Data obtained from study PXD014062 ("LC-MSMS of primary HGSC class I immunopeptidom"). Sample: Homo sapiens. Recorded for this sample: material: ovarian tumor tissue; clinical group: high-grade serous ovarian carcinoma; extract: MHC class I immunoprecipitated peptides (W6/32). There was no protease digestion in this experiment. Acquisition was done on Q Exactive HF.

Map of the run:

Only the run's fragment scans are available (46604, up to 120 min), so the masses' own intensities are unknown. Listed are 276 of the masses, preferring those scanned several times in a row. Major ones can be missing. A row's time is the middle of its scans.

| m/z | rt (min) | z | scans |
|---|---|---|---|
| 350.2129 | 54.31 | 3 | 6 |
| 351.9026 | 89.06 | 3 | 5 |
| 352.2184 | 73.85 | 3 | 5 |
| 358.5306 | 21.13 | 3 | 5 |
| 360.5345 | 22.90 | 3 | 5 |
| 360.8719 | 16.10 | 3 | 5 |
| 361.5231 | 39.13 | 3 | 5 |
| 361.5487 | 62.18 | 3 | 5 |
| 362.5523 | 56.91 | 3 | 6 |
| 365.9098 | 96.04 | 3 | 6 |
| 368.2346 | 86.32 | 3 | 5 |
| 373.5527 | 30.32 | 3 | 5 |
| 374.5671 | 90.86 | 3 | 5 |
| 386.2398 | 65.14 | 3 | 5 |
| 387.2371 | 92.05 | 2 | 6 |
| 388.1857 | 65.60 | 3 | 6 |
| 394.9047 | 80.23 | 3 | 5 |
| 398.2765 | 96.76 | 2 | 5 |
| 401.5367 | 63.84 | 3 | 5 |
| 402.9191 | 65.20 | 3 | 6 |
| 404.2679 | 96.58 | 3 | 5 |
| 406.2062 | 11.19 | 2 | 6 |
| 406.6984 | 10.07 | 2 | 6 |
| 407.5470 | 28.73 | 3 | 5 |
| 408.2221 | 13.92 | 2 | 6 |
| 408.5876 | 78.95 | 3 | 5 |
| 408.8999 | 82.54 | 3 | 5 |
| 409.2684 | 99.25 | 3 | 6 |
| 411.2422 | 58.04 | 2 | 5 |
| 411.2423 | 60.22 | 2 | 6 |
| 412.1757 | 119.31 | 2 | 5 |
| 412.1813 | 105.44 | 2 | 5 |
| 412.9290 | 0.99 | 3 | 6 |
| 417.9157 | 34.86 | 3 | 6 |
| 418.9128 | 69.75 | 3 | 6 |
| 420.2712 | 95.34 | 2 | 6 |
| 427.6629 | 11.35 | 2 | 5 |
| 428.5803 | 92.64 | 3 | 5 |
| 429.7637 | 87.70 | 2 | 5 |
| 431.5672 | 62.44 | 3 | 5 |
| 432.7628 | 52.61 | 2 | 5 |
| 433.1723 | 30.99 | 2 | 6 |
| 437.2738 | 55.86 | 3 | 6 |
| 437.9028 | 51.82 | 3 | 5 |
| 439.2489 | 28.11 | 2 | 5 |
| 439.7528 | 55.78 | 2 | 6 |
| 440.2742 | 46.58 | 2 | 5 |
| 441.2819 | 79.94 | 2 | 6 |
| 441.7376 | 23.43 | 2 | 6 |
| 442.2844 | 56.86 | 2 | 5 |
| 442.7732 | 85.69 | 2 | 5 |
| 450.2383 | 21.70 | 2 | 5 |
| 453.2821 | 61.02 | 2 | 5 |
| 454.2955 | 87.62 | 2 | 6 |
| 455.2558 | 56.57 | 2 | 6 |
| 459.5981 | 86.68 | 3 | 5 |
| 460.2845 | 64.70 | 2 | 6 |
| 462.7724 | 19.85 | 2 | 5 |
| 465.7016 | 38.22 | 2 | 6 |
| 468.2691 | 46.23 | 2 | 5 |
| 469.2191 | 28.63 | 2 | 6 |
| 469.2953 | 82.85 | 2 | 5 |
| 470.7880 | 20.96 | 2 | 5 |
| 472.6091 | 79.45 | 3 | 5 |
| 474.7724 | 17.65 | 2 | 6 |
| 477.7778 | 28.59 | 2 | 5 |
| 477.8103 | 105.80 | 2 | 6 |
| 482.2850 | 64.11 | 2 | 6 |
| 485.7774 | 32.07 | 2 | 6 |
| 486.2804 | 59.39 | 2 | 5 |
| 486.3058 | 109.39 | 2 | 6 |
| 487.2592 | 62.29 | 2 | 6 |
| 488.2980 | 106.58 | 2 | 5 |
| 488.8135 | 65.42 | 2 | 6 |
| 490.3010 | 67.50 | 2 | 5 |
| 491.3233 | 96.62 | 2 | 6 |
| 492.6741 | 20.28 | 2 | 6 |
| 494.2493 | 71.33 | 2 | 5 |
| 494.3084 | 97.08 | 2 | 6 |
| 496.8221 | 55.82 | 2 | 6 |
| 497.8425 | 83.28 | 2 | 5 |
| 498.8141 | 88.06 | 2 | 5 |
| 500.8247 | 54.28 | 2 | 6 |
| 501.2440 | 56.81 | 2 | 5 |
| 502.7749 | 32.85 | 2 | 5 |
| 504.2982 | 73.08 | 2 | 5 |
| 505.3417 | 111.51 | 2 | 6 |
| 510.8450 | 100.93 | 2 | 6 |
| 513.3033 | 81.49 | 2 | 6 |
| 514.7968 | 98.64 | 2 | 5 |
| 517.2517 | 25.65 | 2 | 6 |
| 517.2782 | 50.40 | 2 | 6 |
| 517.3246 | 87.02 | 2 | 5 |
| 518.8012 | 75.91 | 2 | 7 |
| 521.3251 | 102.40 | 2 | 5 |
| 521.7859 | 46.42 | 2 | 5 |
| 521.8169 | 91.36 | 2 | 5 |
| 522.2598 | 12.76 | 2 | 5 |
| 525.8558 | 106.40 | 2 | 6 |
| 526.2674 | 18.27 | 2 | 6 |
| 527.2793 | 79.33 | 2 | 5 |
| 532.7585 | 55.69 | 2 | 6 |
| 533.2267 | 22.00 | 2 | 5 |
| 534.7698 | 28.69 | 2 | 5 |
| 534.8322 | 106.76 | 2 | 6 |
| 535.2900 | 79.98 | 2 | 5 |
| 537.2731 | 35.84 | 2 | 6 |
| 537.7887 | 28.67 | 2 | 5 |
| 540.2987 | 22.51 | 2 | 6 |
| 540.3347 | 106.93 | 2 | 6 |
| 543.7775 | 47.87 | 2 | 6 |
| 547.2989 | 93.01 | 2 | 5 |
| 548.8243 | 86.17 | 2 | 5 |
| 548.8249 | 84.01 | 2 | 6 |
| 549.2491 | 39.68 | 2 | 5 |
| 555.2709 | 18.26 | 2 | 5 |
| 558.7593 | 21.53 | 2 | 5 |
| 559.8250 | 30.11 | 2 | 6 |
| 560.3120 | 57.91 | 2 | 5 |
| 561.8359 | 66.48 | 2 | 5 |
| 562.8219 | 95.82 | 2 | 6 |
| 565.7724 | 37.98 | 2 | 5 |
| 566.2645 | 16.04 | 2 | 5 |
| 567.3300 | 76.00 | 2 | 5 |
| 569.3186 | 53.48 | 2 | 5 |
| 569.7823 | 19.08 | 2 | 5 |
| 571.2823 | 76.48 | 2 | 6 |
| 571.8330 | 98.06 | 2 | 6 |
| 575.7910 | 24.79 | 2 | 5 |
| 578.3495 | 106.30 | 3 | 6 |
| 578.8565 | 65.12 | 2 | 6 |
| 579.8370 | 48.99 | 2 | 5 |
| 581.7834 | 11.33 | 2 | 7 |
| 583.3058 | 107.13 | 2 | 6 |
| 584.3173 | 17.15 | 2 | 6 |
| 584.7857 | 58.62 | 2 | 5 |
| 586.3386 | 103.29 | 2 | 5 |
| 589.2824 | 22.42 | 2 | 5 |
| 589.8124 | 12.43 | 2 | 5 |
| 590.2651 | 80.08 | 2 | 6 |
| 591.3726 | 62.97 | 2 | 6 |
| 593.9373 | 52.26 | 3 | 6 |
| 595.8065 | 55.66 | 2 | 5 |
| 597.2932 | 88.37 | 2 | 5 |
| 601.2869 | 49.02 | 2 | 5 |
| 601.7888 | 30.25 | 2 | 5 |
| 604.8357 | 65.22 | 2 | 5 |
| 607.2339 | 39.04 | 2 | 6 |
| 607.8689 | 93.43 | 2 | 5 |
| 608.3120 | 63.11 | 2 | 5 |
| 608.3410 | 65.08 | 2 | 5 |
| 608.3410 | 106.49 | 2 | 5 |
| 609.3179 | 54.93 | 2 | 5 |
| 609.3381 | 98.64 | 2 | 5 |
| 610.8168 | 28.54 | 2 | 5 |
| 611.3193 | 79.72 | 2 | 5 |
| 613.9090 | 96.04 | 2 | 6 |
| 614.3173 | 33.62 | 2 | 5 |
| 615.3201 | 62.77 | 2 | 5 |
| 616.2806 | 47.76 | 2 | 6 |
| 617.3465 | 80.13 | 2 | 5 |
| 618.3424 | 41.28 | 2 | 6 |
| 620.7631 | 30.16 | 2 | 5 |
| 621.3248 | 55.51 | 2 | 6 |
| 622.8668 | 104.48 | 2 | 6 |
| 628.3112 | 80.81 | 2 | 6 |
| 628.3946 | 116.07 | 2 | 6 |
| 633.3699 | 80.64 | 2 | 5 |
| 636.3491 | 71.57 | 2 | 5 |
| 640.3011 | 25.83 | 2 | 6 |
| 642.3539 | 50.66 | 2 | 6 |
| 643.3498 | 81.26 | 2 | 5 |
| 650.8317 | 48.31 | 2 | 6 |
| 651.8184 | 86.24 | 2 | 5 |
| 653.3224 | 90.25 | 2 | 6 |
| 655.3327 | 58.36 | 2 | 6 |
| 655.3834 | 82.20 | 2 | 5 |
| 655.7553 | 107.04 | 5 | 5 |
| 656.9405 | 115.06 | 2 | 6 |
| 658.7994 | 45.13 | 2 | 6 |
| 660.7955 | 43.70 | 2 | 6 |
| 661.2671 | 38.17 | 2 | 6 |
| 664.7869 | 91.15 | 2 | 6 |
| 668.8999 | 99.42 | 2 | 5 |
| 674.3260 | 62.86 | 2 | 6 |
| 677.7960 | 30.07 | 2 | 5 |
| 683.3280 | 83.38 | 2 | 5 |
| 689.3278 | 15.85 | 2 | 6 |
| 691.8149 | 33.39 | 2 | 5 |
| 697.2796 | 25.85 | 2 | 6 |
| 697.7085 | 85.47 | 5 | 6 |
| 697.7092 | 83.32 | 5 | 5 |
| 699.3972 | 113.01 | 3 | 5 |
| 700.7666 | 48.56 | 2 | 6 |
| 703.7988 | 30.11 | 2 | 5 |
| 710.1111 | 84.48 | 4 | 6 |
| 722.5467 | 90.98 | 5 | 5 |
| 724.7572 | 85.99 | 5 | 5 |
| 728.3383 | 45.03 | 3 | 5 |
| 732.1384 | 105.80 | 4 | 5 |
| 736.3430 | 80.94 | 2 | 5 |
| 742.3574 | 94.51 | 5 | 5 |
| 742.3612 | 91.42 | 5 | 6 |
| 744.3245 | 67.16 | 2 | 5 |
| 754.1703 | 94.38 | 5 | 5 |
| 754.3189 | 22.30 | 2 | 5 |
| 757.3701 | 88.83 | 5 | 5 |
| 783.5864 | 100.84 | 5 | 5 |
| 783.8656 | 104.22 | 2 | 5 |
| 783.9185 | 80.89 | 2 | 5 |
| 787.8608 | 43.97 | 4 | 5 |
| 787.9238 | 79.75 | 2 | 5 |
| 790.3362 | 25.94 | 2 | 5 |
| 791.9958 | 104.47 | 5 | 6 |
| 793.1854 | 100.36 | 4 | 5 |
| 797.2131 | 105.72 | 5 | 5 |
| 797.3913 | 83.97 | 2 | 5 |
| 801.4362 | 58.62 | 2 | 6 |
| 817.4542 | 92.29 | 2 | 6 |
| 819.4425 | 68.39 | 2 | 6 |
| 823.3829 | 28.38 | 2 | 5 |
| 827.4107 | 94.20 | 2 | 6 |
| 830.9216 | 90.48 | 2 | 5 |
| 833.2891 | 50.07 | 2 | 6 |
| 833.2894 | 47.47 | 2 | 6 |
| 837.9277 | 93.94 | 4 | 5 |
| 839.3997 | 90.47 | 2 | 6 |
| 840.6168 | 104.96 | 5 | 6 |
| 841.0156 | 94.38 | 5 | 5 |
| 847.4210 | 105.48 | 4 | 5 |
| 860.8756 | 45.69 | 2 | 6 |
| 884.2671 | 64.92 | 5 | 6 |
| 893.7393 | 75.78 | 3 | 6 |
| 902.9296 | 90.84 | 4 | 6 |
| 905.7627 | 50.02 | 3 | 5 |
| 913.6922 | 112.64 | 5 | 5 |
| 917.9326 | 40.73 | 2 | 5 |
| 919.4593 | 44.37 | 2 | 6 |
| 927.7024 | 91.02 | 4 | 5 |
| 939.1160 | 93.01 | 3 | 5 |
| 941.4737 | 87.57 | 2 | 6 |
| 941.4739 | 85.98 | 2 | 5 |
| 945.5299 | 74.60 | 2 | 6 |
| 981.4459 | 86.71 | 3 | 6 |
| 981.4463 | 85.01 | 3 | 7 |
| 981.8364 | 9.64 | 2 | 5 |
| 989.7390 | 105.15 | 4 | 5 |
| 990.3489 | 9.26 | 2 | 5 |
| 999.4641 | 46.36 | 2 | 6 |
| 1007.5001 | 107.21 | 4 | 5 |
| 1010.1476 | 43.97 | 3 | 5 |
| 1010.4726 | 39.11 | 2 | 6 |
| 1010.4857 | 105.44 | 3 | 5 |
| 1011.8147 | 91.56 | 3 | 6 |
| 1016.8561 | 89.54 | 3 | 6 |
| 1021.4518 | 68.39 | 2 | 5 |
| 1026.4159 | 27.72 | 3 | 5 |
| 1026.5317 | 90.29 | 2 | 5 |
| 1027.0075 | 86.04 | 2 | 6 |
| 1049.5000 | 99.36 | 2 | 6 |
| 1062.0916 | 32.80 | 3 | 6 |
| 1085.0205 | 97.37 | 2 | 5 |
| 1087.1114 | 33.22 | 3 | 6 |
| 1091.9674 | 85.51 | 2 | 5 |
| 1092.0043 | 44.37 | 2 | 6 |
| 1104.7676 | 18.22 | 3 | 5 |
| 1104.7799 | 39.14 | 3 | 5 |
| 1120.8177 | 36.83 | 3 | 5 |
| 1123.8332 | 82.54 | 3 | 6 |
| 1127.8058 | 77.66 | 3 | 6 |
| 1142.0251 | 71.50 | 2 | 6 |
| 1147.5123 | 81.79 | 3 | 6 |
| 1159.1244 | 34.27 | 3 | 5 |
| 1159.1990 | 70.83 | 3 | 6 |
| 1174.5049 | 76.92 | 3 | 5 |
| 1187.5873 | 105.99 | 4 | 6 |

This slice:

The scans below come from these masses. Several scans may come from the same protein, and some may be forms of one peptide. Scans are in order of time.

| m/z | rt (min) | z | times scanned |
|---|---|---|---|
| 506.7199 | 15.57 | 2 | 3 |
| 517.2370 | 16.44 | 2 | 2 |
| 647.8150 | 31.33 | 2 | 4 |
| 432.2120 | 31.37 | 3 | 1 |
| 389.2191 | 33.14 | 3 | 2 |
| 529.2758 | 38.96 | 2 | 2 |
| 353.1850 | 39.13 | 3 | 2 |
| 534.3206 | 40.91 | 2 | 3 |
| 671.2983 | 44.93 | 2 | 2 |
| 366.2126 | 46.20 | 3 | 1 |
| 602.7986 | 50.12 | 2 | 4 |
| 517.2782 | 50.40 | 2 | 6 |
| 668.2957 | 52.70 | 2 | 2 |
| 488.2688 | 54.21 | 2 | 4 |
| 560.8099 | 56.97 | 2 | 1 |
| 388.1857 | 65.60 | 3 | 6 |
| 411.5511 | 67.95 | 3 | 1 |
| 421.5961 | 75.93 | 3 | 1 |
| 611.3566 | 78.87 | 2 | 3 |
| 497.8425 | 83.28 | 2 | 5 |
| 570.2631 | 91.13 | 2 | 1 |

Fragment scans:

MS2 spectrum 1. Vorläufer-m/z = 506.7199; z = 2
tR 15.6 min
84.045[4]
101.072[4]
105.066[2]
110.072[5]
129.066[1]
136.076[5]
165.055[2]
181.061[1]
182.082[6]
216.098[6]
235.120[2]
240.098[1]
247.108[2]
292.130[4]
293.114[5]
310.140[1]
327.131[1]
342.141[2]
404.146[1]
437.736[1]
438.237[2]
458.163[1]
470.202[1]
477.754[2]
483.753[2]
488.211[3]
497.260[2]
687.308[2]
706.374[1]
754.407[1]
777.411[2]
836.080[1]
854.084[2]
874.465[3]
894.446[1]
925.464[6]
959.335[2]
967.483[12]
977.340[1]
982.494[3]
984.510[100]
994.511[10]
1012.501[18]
Match: SQQGSSQQY, probable
From: Calcium-responsive transactivator (SS18L1, O75177)
Annotation:
182.082 → y1 +Y
310.140 → y2 +Q
216.098 → b2 +SQ
488.211 → b5 +QGS
292.130 → y2-H2O
293.114 → y2-NH3
327.131 → b3-NH3
470.202 → b5-H2O
84.045 → imm Q-NH3
101.072 → imm Q
136.076 → imm Y

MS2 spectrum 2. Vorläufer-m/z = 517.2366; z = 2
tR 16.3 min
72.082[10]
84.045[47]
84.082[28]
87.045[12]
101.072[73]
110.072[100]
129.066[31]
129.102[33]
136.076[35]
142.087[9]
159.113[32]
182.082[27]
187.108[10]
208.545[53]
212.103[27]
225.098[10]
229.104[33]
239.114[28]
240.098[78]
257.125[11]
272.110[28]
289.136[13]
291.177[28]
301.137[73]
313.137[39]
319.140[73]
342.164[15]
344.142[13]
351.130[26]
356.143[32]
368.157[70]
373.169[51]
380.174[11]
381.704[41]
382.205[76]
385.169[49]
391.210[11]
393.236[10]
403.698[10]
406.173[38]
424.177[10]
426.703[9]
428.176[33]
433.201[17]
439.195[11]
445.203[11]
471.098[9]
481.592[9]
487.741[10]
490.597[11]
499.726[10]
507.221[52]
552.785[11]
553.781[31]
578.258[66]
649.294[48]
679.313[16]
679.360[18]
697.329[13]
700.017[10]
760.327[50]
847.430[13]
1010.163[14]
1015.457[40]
Match: QQQAATSHY, secure
From: Calcium-responsive transactivator (SS18L1, O75177)
Annotation:
182.082 → y1 +Y
319.140 → y2 +H
406.173 → y3 +S
507.221 → y4 +T
578.258 → y5 +A
649.294 → y6 +A
257.125 → b2 +QQ
426.703 → b8++
760.327 → y7-NH3
380.174 → y7-H2O++
239.114 → b2-H2O
240.098 → b2-NH3
368.157 → b3-NH3
439.195 → b4-NH3
697.329 → b7-H2O
101.072 → a1
225.098 → int. SH
84.045 → imm Q-NH3
110.072 → imm H
136.076 → imm Y

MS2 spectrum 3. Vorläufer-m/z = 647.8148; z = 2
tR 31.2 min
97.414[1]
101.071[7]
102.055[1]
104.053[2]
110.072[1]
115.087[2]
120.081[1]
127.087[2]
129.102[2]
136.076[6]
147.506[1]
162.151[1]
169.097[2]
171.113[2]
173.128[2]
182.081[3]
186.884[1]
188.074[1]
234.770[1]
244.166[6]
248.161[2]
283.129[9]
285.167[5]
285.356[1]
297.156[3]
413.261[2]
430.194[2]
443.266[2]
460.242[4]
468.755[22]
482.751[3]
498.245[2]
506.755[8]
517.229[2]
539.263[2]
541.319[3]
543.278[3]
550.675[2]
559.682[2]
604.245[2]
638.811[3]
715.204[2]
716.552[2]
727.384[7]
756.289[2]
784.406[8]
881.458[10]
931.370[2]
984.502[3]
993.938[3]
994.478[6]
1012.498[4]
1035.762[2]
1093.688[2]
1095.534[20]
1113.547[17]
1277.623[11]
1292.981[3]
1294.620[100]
Match: RQKQGEGPMTY, secure
From: Grainyhead-like protein 2 homolog (GRHL2, Q6ISB3)
Annotation:
182.081 → y1 +Y
283.129 → y2 +T
285.167 → b2 +RQ
413.261 → b3 +K
541.319 → b4 +Q
727.384 → b6 +GE
784.406 → b7 +G
881.458 → b8 +P
1012.498 → b9 +M
506.755 → b9++
1113.547 → b10 +T
498.245 → b9-NH3++
1095.534 → b10-H2O
984.502 → a9
638.811 → prec-H2O++
1294.620 → prec
101.071 → imm Q
102.055 → imm E
104.053 → imm M
136.076 → imm Y

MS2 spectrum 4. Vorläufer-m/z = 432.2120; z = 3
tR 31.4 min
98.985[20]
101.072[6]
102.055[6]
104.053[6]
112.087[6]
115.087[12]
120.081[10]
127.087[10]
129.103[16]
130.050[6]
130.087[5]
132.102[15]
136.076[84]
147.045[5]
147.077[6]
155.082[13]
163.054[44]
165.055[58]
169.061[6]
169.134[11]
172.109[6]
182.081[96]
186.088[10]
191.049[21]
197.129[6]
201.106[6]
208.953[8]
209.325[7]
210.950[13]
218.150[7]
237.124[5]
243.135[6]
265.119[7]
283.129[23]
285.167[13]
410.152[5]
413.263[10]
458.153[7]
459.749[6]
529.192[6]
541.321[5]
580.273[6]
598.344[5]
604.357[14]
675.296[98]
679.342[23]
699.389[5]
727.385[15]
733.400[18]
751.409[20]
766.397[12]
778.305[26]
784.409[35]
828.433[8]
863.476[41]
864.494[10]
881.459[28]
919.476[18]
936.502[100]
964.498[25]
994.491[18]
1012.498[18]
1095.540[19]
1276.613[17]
The same neutral mass as scan 3, at another charge and at about the same time. The peaks in common include scan 3's b3, b4, b6, b7, b8, b9, y1 and y2.
Match: RQKQGEGPMTY, secure
From: Grainyhead-like protein 2 homolog (GRHL2, Q6ISB3)
Annotation:
182.081 → y1 +Y
283.129 → y2 +T
285.167 → b2 +RQ
413.263 → b3 +K
541.321 → b4 +Q
598.344 → b5 +G
727.385 → b6 +E
784.409 → b7 +G
881.459 → b8 +P
1012.498 → b9 +M
265.119 → y2-H2O
766.397 → b7-H2O
994.491 → b9-H2O
1095.540 → b10-H2O
699.389 → a6
101.072 → imm Q
102.055 → imm E
104.053 → imm M
112.087 → imm R-NH3
136.076 → imm Y

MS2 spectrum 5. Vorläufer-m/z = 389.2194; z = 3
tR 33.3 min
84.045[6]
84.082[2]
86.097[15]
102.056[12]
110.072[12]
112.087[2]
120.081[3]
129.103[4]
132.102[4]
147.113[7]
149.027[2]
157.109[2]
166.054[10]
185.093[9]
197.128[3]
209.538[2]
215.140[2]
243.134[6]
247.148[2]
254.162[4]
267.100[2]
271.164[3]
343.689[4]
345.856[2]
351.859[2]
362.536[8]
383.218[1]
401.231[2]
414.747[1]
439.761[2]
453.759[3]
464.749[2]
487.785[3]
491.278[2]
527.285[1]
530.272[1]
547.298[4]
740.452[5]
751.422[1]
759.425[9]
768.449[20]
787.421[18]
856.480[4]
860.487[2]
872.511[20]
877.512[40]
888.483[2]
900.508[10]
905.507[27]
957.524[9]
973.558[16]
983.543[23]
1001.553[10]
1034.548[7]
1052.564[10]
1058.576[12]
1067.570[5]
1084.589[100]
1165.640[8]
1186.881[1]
Match: RIRDVQHEL, probable
From: Complex I intermediate-associated protein 30, mitochondrial (NDUFAF1, Q9Y375)
Annotation:
132.102 → y1 +L
271.164 → b4++
768.449 → b6 +VQ
905.507 → b7 +H
1034.548 → b8 +E
243.134 → y2-H2O
751.422 → b6-NH3
888.483 → b7-NH3
740.452 → a6
877.512 → a7
383.218 → prec-H2O+++
1165.640 → prec
84.045 → imm E-H2O
86.097 → imm L/I
102.056 → imm E
110.072 → imm H
112.087 → imm R-NH3

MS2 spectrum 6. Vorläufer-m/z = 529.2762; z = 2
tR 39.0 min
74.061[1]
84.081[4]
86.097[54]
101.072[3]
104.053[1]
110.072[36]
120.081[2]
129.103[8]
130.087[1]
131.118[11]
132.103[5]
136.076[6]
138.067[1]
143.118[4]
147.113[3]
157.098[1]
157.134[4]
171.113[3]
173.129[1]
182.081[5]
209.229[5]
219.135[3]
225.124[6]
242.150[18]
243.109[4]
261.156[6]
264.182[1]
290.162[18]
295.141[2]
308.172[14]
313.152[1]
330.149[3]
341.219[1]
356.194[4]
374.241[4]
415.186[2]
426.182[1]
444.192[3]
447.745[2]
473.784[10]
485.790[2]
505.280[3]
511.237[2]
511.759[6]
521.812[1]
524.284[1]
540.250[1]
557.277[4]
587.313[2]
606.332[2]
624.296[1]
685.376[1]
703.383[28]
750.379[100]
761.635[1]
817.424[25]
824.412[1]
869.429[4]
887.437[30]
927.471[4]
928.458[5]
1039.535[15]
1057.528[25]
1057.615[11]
Match: GLHPERVSY, probable
From: Disintegrin and metalloproteinase domain-containing protein 8 (ADAM8, P78325)
Annotation:
182.081 → y1 +Y
524.284 → y4 +RVS
750.379 → y6 +PE
887.437 → y7 +H
171.113 → b2 +GL
308.172 → b3 +H
869.429 → y7-H2O
290.162 → b3-H2O
143.118 → a2
86.097 → imm L/I
110.072 → imm H
136.076 → imm Y
Likely also present: IQNPTMINK (2+, m/z 529.79): y1 147.113, b2 242.150, y2 261.156, b3 356.194, y3 374.241, y4 505.280, y5 606.332, y6 703.383, y7 817.424

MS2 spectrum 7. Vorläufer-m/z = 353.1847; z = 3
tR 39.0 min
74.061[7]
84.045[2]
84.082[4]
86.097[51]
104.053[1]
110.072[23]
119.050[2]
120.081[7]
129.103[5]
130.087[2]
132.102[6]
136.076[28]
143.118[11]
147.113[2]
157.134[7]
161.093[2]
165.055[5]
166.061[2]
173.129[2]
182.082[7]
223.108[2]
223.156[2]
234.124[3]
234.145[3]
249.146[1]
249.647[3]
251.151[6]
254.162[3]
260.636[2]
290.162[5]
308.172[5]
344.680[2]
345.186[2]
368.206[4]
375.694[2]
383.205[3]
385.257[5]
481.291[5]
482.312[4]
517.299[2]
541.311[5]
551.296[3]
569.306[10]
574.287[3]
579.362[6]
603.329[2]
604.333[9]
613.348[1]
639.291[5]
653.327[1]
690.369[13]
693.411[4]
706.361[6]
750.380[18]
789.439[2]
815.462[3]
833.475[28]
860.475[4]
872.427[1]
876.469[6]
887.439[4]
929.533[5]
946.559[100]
The same neutral mass as scan 6, at another charge and at about the same time. The peaks in common include that scan's b3, y1, y6 and y7.
Match: GLHPERVSY, secure
From: Disintegrin and metalloproteinase domain-containing protein 8 (ADAM8, P78325)
Annotation:
182.082 → y1 +Y
653.327 → y5
750.380 → y6 +P
375.694 → y6++
887.439 → y7 +H
308.172 → b3 +GLH
690.369 → b6 +PER
789.439 → b7 +V
876.469 → b8 +S
290.162 → b3-H2O
143.118 → a2
383.205 → int. PER
569.306 → int. PERVS
84.045 → imm E-H2O
86.097 → imm L/I
110.072 → imm H
136.076 → imm Y
Likely also present: IPRNPPPRL (3+, m/z 353.89): y1 132.102, y3 385.257, b4 481.291, y4 482.312, y5 579.362, y6 693.411, y8 946.559

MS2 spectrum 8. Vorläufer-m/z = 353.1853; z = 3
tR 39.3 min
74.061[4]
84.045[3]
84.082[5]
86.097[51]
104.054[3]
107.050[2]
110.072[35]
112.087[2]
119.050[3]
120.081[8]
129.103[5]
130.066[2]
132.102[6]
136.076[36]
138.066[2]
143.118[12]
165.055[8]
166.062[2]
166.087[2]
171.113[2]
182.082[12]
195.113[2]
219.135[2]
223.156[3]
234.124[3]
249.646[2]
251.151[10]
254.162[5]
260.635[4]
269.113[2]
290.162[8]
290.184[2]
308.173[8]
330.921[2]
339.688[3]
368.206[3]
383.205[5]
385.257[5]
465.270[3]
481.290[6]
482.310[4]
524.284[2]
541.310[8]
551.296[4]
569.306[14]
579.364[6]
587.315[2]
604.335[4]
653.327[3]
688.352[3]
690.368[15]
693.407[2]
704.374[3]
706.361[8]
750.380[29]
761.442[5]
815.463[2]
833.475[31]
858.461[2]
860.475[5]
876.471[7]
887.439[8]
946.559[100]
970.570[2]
Same precursor as scan 7 and at about the same time. Recurring here: that scan's b3, b6, b8, y1, y5, y6 and y7.
Match: GLHPERVSY, secure
From: Disintegrin and metalloproteinase domain-containing protein 8 (ADAM8, P78325)
Annotation:
182.082 → y1 +Y
269.113 → y2 +S
524.284 → y4 +RV
653.327 → y5 +E
750.380 → y6 +P
887.439 → y7 +H
171.113 → b2 +GL
308.173 → b3 +H
690.368 → b6 +PER
876.471 → b8 +VS
290.162 → b3-H2O
858.461 → b8-H2O
143.118 → a2
223.156 → int. LH-CO
251.151 → int. LH
383.205 → int. PER
569.306 → int. PERVS
84.045 → imm E-H2O
86.097 → imm L/I
110.072 → imm H
112.087 → imm R-NH3
136.076 → imm Y
Likely also present: IPRNPPPRL (3+, m/z 353.89): y1 132.102, y3 385.257, b4 481.290, y4 482.310, y5 579.364, y6 693.407, y8 946.559

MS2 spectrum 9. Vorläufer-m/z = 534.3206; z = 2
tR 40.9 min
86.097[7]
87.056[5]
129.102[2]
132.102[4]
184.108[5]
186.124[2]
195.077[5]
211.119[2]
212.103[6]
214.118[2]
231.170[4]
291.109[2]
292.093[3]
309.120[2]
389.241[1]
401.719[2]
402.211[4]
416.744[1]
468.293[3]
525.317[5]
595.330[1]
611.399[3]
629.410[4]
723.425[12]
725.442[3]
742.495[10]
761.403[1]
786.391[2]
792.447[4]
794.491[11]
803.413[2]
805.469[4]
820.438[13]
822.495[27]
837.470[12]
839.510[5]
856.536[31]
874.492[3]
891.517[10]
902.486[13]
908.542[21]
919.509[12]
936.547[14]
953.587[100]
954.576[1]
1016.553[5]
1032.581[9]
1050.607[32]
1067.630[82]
Match: NPNLRKNVL, secure
From: Transcription elongation factor A protein 1 (TCEA1, P23193)
Annotation:
132.102 → y1 +L
231.170 → y2 +V
629.410 → y5 +RKN
742.495 → y6 +L
856.536 → y7 +N
953.587 → y8 +P
212.103 → b2 +NP
595.330 → b5 +NLR
723.425 → b6 +K
837.470 → b7 +N
936.547 → b8 +V
839.510 → y7-NH3
195.077 → b2-NH3
309.120 → b3-NH3
820.438 → b7-NH3
919.509 → b8-NH3
87.056 → a1
184.108 → a2
908.542 → a8
525.317 → prec-H2O++
1067.630 → prec
186.124 → int. NV-CO
214.118 → int. NV
86.097 → imm L/I

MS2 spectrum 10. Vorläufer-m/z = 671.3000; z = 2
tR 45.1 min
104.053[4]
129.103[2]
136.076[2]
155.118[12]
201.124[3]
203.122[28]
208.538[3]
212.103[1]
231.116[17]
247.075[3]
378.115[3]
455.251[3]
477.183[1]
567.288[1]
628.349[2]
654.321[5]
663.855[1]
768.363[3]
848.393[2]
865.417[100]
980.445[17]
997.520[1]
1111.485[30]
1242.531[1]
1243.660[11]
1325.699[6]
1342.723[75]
Match: VMMDPNSTQRY, secure
From: Exportin-5 (XPO5, Q9HAV4)
Annotation:
567.288 → y4
654.321 → y5 +S
768.363 → y6 +N
865.417 → y7 +P
980.445 → y8 +D
1111.485 → y9 +M
1242.531 → y10 +M
231.116 → b2 +VM
477.183 → b4 +MD
848.393 → y7-NH3
203.122 → a2
212.103 → int. PN
247.075 → int. MD
378.115 → int. MMD
104.053 → imm M
136.076 → imm Y

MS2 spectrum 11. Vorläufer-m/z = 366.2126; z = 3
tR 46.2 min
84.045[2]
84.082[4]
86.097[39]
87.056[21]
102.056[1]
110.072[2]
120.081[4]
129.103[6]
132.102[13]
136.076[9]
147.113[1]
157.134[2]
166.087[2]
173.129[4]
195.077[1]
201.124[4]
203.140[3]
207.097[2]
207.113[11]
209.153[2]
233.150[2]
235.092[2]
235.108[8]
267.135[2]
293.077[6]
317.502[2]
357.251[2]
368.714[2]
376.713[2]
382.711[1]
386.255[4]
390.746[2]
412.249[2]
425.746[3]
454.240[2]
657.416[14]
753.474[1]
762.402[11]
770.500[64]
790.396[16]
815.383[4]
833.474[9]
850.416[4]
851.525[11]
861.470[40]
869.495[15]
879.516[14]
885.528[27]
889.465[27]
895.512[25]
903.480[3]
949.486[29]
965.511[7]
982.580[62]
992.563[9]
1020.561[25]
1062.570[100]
Match: NPDLRRNVL, secure
From: Transcription elongation factor A protein 2 (TCEA2, Q15560)
Annotation:
132.102 → y1 +L
657.416 → y5
770.500 → y6 +L
885.528 → y7 +D
982.580 → y8 +P
376.713 → b6++
753.474 → y6-NH3
195.077 → b2-NH3
87.056 → a1
86.097 → imm L/I

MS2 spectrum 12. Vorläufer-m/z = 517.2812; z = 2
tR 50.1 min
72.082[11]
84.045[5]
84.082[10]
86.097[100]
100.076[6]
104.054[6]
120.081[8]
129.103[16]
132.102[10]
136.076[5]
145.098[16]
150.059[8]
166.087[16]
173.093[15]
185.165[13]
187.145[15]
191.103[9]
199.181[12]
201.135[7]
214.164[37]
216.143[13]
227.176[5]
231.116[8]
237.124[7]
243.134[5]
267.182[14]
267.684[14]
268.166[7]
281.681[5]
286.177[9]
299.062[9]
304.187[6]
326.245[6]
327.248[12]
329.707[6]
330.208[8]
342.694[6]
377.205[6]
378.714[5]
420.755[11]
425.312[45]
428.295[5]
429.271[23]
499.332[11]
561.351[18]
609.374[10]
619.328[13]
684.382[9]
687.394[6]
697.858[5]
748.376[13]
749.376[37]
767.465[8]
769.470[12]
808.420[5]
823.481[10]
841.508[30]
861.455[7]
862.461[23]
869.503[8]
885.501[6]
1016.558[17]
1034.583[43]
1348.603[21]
Match: none found

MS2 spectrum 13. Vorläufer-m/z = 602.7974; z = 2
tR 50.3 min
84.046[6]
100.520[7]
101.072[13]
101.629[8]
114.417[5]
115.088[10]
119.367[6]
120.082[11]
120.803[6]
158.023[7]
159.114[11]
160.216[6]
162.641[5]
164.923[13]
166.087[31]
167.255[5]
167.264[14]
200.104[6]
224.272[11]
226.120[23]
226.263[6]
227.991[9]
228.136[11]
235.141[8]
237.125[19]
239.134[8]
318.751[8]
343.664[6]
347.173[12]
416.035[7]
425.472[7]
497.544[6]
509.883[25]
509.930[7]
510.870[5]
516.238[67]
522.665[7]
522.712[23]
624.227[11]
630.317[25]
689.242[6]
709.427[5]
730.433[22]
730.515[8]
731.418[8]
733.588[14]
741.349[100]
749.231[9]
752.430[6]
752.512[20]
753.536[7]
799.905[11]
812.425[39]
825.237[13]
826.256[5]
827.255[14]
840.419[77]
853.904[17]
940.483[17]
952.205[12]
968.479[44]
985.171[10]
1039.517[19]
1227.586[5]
Match: RQCQPQVQAF, secure
From: Cytochrome c oxidase assembly factor 4 homolog, mitochondrial (COA4, Q9NYJ1)
Annotation:
166.087 → y1 +F
237.125 → y2 +A
516.238 → b4
741.349 → b6 +PQ
840.419 → b7 +V
968.479 → b8 +Q
1039.517 → b9 +A
347.173 → y3-H2O
812.425 → a7
940.483 → a8
84.046 → imm Q-NH3
101.072 → imm Q
120.082 → imm F

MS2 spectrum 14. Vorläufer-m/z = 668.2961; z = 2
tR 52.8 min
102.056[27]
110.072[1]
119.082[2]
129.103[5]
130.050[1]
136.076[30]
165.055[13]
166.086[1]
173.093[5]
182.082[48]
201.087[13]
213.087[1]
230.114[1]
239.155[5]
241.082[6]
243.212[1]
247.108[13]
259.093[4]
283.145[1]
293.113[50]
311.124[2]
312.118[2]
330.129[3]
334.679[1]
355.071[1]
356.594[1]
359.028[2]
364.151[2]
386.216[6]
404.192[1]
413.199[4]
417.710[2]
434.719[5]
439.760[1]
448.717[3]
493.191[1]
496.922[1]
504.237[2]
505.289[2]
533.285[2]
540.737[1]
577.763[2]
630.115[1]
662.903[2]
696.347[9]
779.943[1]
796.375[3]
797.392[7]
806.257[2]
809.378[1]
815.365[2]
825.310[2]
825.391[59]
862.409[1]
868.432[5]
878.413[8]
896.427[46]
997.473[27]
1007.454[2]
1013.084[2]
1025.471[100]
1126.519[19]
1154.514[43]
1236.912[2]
Match: TQRFYEAEEY, secure
From: HLA class I histocompatibility antigen, alpha chain F (HLA-F, P30511)
Annotation:
182.082 → y1 +Y
311.124 → y2 +E
230.114 → b2 +TQ
386.216 → b3 +R
533.285 → b4 +F
696.347 → b5 +Y
825.391 → b6 +E
413.199 → b6++
896.427 → b7 +A
448.717 → b7++
1025.471 → b8 +E
1154.514 → b9 +E
577.763 → b9++
293.113 → y2-H2O
493.191 → y4-H2O
213.087 → b2-NH3
404.192 → b6-H2O++
878.413 → b7-H2O
1007.454 → b8-H2O
504.237 → b8-H2O++
505.289 → a4
797.392 → a6
868.432 → a7
997.473 → a8
1126.519 → a9
173.093 → int. EA-CO
201.087 → int. EA
241.082 → int. EE-H2O
259.093 → int. EE
312.118 → int. EAE-H2O
330.129 → int. EAE
364.151 → int. YEA
102.056 → imm E
136.076 → imm Y

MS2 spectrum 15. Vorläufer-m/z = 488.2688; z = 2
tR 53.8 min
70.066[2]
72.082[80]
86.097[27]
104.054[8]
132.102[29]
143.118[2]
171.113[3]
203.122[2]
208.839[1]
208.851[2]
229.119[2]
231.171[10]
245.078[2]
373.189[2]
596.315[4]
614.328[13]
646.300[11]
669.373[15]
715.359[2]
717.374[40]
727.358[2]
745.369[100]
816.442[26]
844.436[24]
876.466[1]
Match: VPRSSSMVL, probable
From: E3 ubiquitin-protein ligase MARCHF7 (MARCHF7, Q9H992)
Annotation:
132.102 → y1 +L
231.171 → y2 +V
876.466 → y8
614.328 → b6
745.369 → b7 +M
373.189 → b7++
844.436 → b8 +V
596.315 → b6-H2O
727.358 → b7-H2O
717.374 → a7
816.442 → a8
646.300 → int. PRSSSM
70.066 → imm P
72.082 → imm V
86.097 → imm L/I
104.054 → imm M

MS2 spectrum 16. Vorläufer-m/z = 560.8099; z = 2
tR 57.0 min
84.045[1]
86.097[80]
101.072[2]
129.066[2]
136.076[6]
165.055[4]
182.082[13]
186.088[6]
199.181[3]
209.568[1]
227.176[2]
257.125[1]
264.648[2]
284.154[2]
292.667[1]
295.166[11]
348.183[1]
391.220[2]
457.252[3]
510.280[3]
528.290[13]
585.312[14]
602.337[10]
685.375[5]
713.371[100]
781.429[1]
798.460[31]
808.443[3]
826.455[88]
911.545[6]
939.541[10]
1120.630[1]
Match: RAAGTAGQLLY, secure
From: ETS homologous factor (EHF, Q9NZC4)
Annotation:
182.082 → y1 +Y
295.166 → y2 +L
457.252 → b5
528.290 → b6 +A
264.648 → b6++
585.312 → b7 +G
713.371 → b8 +Q
826.455 → b9 +L
939.541 → b10 +L
510.280 → b6-H2O
284.154 → b7-H2O++
348.183 → b8-H2O++
808.443 → b9-H2O
685.375 → a8
798.460 → a9
911.545 → a10
129.066 → int. AG
186.088 → int. GQ
199.181 → int. LL-CO
227.176 → int. LL
257.125 → int. AGQ
84.045 → imm Q-NH3
86.097 → imm L/I
101.072 → imm Q
136.076 → imm Y

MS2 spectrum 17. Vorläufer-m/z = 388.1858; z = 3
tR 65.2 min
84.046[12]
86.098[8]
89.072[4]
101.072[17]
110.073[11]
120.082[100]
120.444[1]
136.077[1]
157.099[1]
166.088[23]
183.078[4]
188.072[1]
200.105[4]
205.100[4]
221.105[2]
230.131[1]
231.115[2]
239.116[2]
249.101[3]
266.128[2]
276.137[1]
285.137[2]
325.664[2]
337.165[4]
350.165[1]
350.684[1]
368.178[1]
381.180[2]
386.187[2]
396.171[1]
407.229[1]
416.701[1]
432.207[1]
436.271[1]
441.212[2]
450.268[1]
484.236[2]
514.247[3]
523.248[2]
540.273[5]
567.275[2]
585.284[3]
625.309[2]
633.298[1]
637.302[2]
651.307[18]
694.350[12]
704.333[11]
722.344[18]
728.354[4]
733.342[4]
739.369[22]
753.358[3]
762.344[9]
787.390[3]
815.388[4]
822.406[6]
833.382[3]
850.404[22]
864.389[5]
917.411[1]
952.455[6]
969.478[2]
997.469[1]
Match: AQHFTHQFF, secure
From: Prostaglandin G/H synthase 1 (PTGS1, P23219) (or a close relative)
Annotation:
166.088 → y1 +F
276.137 → y6+++
200.105 → b2 +AQ
337.165 → b3 +H
484.236 → b4 +F
585.284 → b5 +T
722.344 → b6 +H
850.404 → b7 +Q
997.469 → b8 +F
183.078 → b2-NH3
567.275 → b5-H2O
704.333 → b6-H2O
833.382 → b7-NH3
416.701 → b7-H2O++
694.350 → a6
822.406 → a7
969.478 → a8
221.105 → int. TH-H2O
239.116 → int. TH
266.128 → int. QH
285.137 → int. HF
368.178 → int. HFT-H2O
386.187 → int. HFT
514.247 → int. QHFT
523.248 → int. HFTH
84.046 → imm Q-NH3
101.072 → imm Q
110.073 → imm H
120.082 → imm F

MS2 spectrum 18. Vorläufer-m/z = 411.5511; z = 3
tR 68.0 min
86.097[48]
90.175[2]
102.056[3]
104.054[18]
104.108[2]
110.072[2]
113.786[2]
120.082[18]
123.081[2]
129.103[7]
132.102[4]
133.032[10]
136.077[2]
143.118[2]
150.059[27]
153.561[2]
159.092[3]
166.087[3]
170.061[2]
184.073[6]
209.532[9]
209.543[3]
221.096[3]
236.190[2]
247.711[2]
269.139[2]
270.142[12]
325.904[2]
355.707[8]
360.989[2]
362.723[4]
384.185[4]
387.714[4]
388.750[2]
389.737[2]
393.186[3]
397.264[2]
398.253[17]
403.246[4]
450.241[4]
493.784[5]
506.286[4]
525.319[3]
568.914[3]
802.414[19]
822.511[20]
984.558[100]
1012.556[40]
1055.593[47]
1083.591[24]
Match: no peptide assigned

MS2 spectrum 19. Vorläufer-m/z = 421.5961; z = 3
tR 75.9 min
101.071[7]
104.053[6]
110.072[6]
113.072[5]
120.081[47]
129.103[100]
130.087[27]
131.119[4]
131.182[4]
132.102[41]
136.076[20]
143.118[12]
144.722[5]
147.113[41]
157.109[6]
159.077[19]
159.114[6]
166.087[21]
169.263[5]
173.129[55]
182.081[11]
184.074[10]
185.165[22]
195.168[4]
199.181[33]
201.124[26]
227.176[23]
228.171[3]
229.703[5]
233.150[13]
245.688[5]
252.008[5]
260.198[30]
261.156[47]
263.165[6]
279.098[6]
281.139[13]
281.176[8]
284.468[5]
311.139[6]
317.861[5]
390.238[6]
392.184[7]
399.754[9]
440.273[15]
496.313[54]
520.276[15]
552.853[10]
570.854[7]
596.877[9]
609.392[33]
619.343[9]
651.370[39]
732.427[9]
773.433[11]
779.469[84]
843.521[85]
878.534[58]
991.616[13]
Match: ASILVKDYILK, secure
From: Serine/threonine-protein phosphatase 6 regulatory ankyrin repeat subunit A (ANKRD28, O15084)
Annotation:
147.113 → y1 +K
260.198 → y2 +L
651.370 → y5 +DYI
779.469 → y6 +K
390.238 → y6++
878.534 → y7 +V
991.616 → y8 +L
496.313 → y8++
552.853 → y9++ +I
159.077 → b2 +AS
129.103 → y1-H2O
130.087 → y1-NH3
392.184 → int. DYI
520.276 → int. KDYI
136.076 → imm Y

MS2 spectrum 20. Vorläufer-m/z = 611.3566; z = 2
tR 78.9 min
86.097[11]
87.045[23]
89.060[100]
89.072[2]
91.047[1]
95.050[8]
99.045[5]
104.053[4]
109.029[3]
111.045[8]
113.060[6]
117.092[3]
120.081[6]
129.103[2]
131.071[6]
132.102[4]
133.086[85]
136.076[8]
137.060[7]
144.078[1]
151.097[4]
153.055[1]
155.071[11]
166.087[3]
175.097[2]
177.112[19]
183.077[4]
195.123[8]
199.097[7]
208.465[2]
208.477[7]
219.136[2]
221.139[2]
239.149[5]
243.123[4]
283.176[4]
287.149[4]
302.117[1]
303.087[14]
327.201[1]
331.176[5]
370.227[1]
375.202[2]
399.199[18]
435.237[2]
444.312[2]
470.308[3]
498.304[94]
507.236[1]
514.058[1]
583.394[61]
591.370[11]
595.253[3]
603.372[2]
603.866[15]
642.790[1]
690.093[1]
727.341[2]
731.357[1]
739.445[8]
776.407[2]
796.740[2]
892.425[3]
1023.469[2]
Match: none found

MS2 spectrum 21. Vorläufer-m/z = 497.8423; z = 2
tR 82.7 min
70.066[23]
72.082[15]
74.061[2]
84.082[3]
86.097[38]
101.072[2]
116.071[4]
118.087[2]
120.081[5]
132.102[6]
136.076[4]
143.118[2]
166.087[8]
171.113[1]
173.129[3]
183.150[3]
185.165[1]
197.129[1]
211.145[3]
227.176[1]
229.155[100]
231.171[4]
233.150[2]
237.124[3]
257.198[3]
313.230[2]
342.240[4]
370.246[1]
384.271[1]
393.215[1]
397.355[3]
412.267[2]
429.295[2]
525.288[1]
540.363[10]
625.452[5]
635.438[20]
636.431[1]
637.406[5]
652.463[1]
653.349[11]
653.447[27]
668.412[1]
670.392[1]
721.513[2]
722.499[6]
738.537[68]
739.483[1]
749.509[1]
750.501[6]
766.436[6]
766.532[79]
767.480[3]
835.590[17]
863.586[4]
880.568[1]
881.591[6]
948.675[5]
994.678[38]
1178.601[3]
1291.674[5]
Match: RALAKLLPL, probable; else AALKRLLPI, outside chance
From: Kallikrein-10 (KLK10, O43240)
Annotation for the first candidate:
132.102 → y1 +L
229.155 → y2 +P
342.240 → y3 +L
384.271 → y7++
412.267 → b4
540.363 → b5 +K
653.447 → b6 +L
766.532 → b7 +L
863.586 → b8 +P
211.145 → y2-H2O
635.438 → b6-H2O
749.509 → b7-NH3
625.452 → a6
738.537 → a7
835.590 → a8
994.678 → prec
227.176 → int. LL
70.066 → imm P
84.082 → imm K-NH3
86.097 → imm L/I

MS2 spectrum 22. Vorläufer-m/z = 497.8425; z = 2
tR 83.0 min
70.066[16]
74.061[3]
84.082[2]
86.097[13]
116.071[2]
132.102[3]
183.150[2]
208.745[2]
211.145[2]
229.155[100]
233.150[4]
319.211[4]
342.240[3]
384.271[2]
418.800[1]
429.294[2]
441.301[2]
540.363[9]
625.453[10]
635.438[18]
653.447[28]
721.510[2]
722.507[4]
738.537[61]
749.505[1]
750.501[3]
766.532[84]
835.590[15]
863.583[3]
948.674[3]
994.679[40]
Same precursor as scan 21 and at about the same time. The peaks in common include scan 21's b5, b6, b7, b8, y1, y2, y3 and y7++.
Match: RALAKLLPL, uncertain; else AALKRLLPI, uncertain
From: Kallikrein-10 (KLK10, O43240), if the peptide is right
Annotation for the first candidate:
132.102 → y1 +L
229.155 → y2 +P
342.240 → y3 +L
384.271 → y7++
540.363 → b5
653.447 → b6 +L
766.532 → b7 +L
863.583 → b8 +P
211.145 → y2-H2O
635.438 → b6-H2O
749.505 → b7-NH3
625.453 → a6
738.537 → a7
835.590 → a8
994.679 → prec
70.066 → imm P
84.082 → imm K-NH3
86.097 → imm L/I

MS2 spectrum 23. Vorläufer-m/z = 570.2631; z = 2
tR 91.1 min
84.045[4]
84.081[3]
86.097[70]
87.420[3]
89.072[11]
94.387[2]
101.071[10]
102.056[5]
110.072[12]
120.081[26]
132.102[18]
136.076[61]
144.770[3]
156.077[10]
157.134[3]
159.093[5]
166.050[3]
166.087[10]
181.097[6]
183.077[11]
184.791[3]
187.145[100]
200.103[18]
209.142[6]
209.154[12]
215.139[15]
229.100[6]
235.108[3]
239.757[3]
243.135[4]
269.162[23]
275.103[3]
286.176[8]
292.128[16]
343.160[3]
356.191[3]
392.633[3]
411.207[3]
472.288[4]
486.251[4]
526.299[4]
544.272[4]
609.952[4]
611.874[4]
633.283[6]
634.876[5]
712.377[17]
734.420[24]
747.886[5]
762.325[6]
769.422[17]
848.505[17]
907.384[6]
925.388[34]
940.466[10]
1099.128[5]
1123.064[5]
Match: TLYENCFHI, secure
From: Exportin-5 (XPO5, Q9HAV4)
Annotation:
132.102 → y1 +I
269.162 → y2 +H
633.283 → y5 +NCF
762.325 → y6 +E
925.388 → y7 +Y
215.139 → b2 +TL
907.384 → y7-H2O
187.145 → a2
84.045 → imm E-H2O
86.097 → imm L/I
102.056 → imm E
110.072 → imm H
120.081 → imm F
136.076 → imm Y

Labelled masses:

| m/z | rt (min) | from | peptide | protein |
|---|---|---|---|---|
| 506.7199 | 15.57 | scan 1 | SQQGSSQQY | SS18L1 |
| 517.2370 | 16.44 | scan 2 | QQQAATSHY | SS18L1 |
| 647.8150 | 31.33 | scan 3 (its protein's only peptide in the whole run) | RQKQGEGPMTY | GRHL2 (rests on one peptide) |
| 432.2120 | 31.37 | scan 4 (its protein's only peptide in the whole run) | RQKQGEGPMTY | GRHL2 (rests on one peptide) |
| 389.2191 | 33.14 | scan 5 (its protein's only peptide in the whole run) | RIRDVQHEL | NDUFAF1 (rests on one peptide) |
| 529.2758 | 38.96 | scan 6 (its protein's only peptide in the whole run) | GLHPERVSY | ADAM8 (rests on one peptide) |
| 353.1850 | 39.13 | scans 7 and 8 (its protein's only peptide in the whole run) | GLHPERVSY | ADAM8 (rests on one peptide) |
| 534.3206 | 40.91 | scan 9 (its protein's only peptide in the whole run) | NPNLRKNVL | TCEA1 (rests on one peptide) |
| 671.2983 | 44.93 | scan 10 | VMMDPNSTQRY | XPO5 |
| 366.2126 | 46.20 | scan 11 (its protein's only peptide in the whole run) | NPDLRRNVL | TCEA2 (rests on one peptide) |
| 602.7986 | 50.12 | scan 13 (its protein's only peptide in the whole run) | RQCQPQVQAF | COA4 (rests on one peptide) |
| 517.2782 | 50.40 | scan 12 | unassigned | - |
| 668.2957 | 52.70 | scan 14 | TQRFYEAEEY | HLA-F |
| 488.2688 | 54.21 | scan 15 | VPRSSSMVL | MARCHF7 |
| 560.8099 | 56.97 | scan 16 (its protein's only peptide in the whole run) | RAAGTAGQLLY | EHF (rests on one peptide) |
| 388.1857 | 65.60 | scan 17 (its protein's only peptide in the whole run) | AQHFTHQFF | PTGS1 (or a close relative) (rests on one peptide) |
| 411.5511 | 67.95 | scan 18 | unassigned | - |
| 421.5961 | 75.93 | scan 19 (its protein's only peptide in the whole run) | ASILVKDYILK | ANKRD28 (rests on one peptide) |
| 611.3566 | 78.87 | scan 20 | likely an ethoxylated polymer, one of a series 44.026 Da apart in neutral mass | - |
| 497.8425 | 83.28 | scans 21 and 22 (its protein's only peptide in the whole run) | RALAKLLPL | KLK10 (rests on one peptide) |
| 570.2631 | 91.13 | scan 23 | TLYENCFHI | XPO5 |

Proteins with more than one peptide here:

- Scans 1 and 2: 2 peptides of Calcium-responsive transactivator (SS18L1, O75177). These scans cover residues 190-198 and 238-246 of its 396 residues.
- Scans 10 and 23: 2 peptides of Exportin-5 (XPO5, Q9HAV4). These scans cover residues 19-29 and 842-850 of its 1204 residues.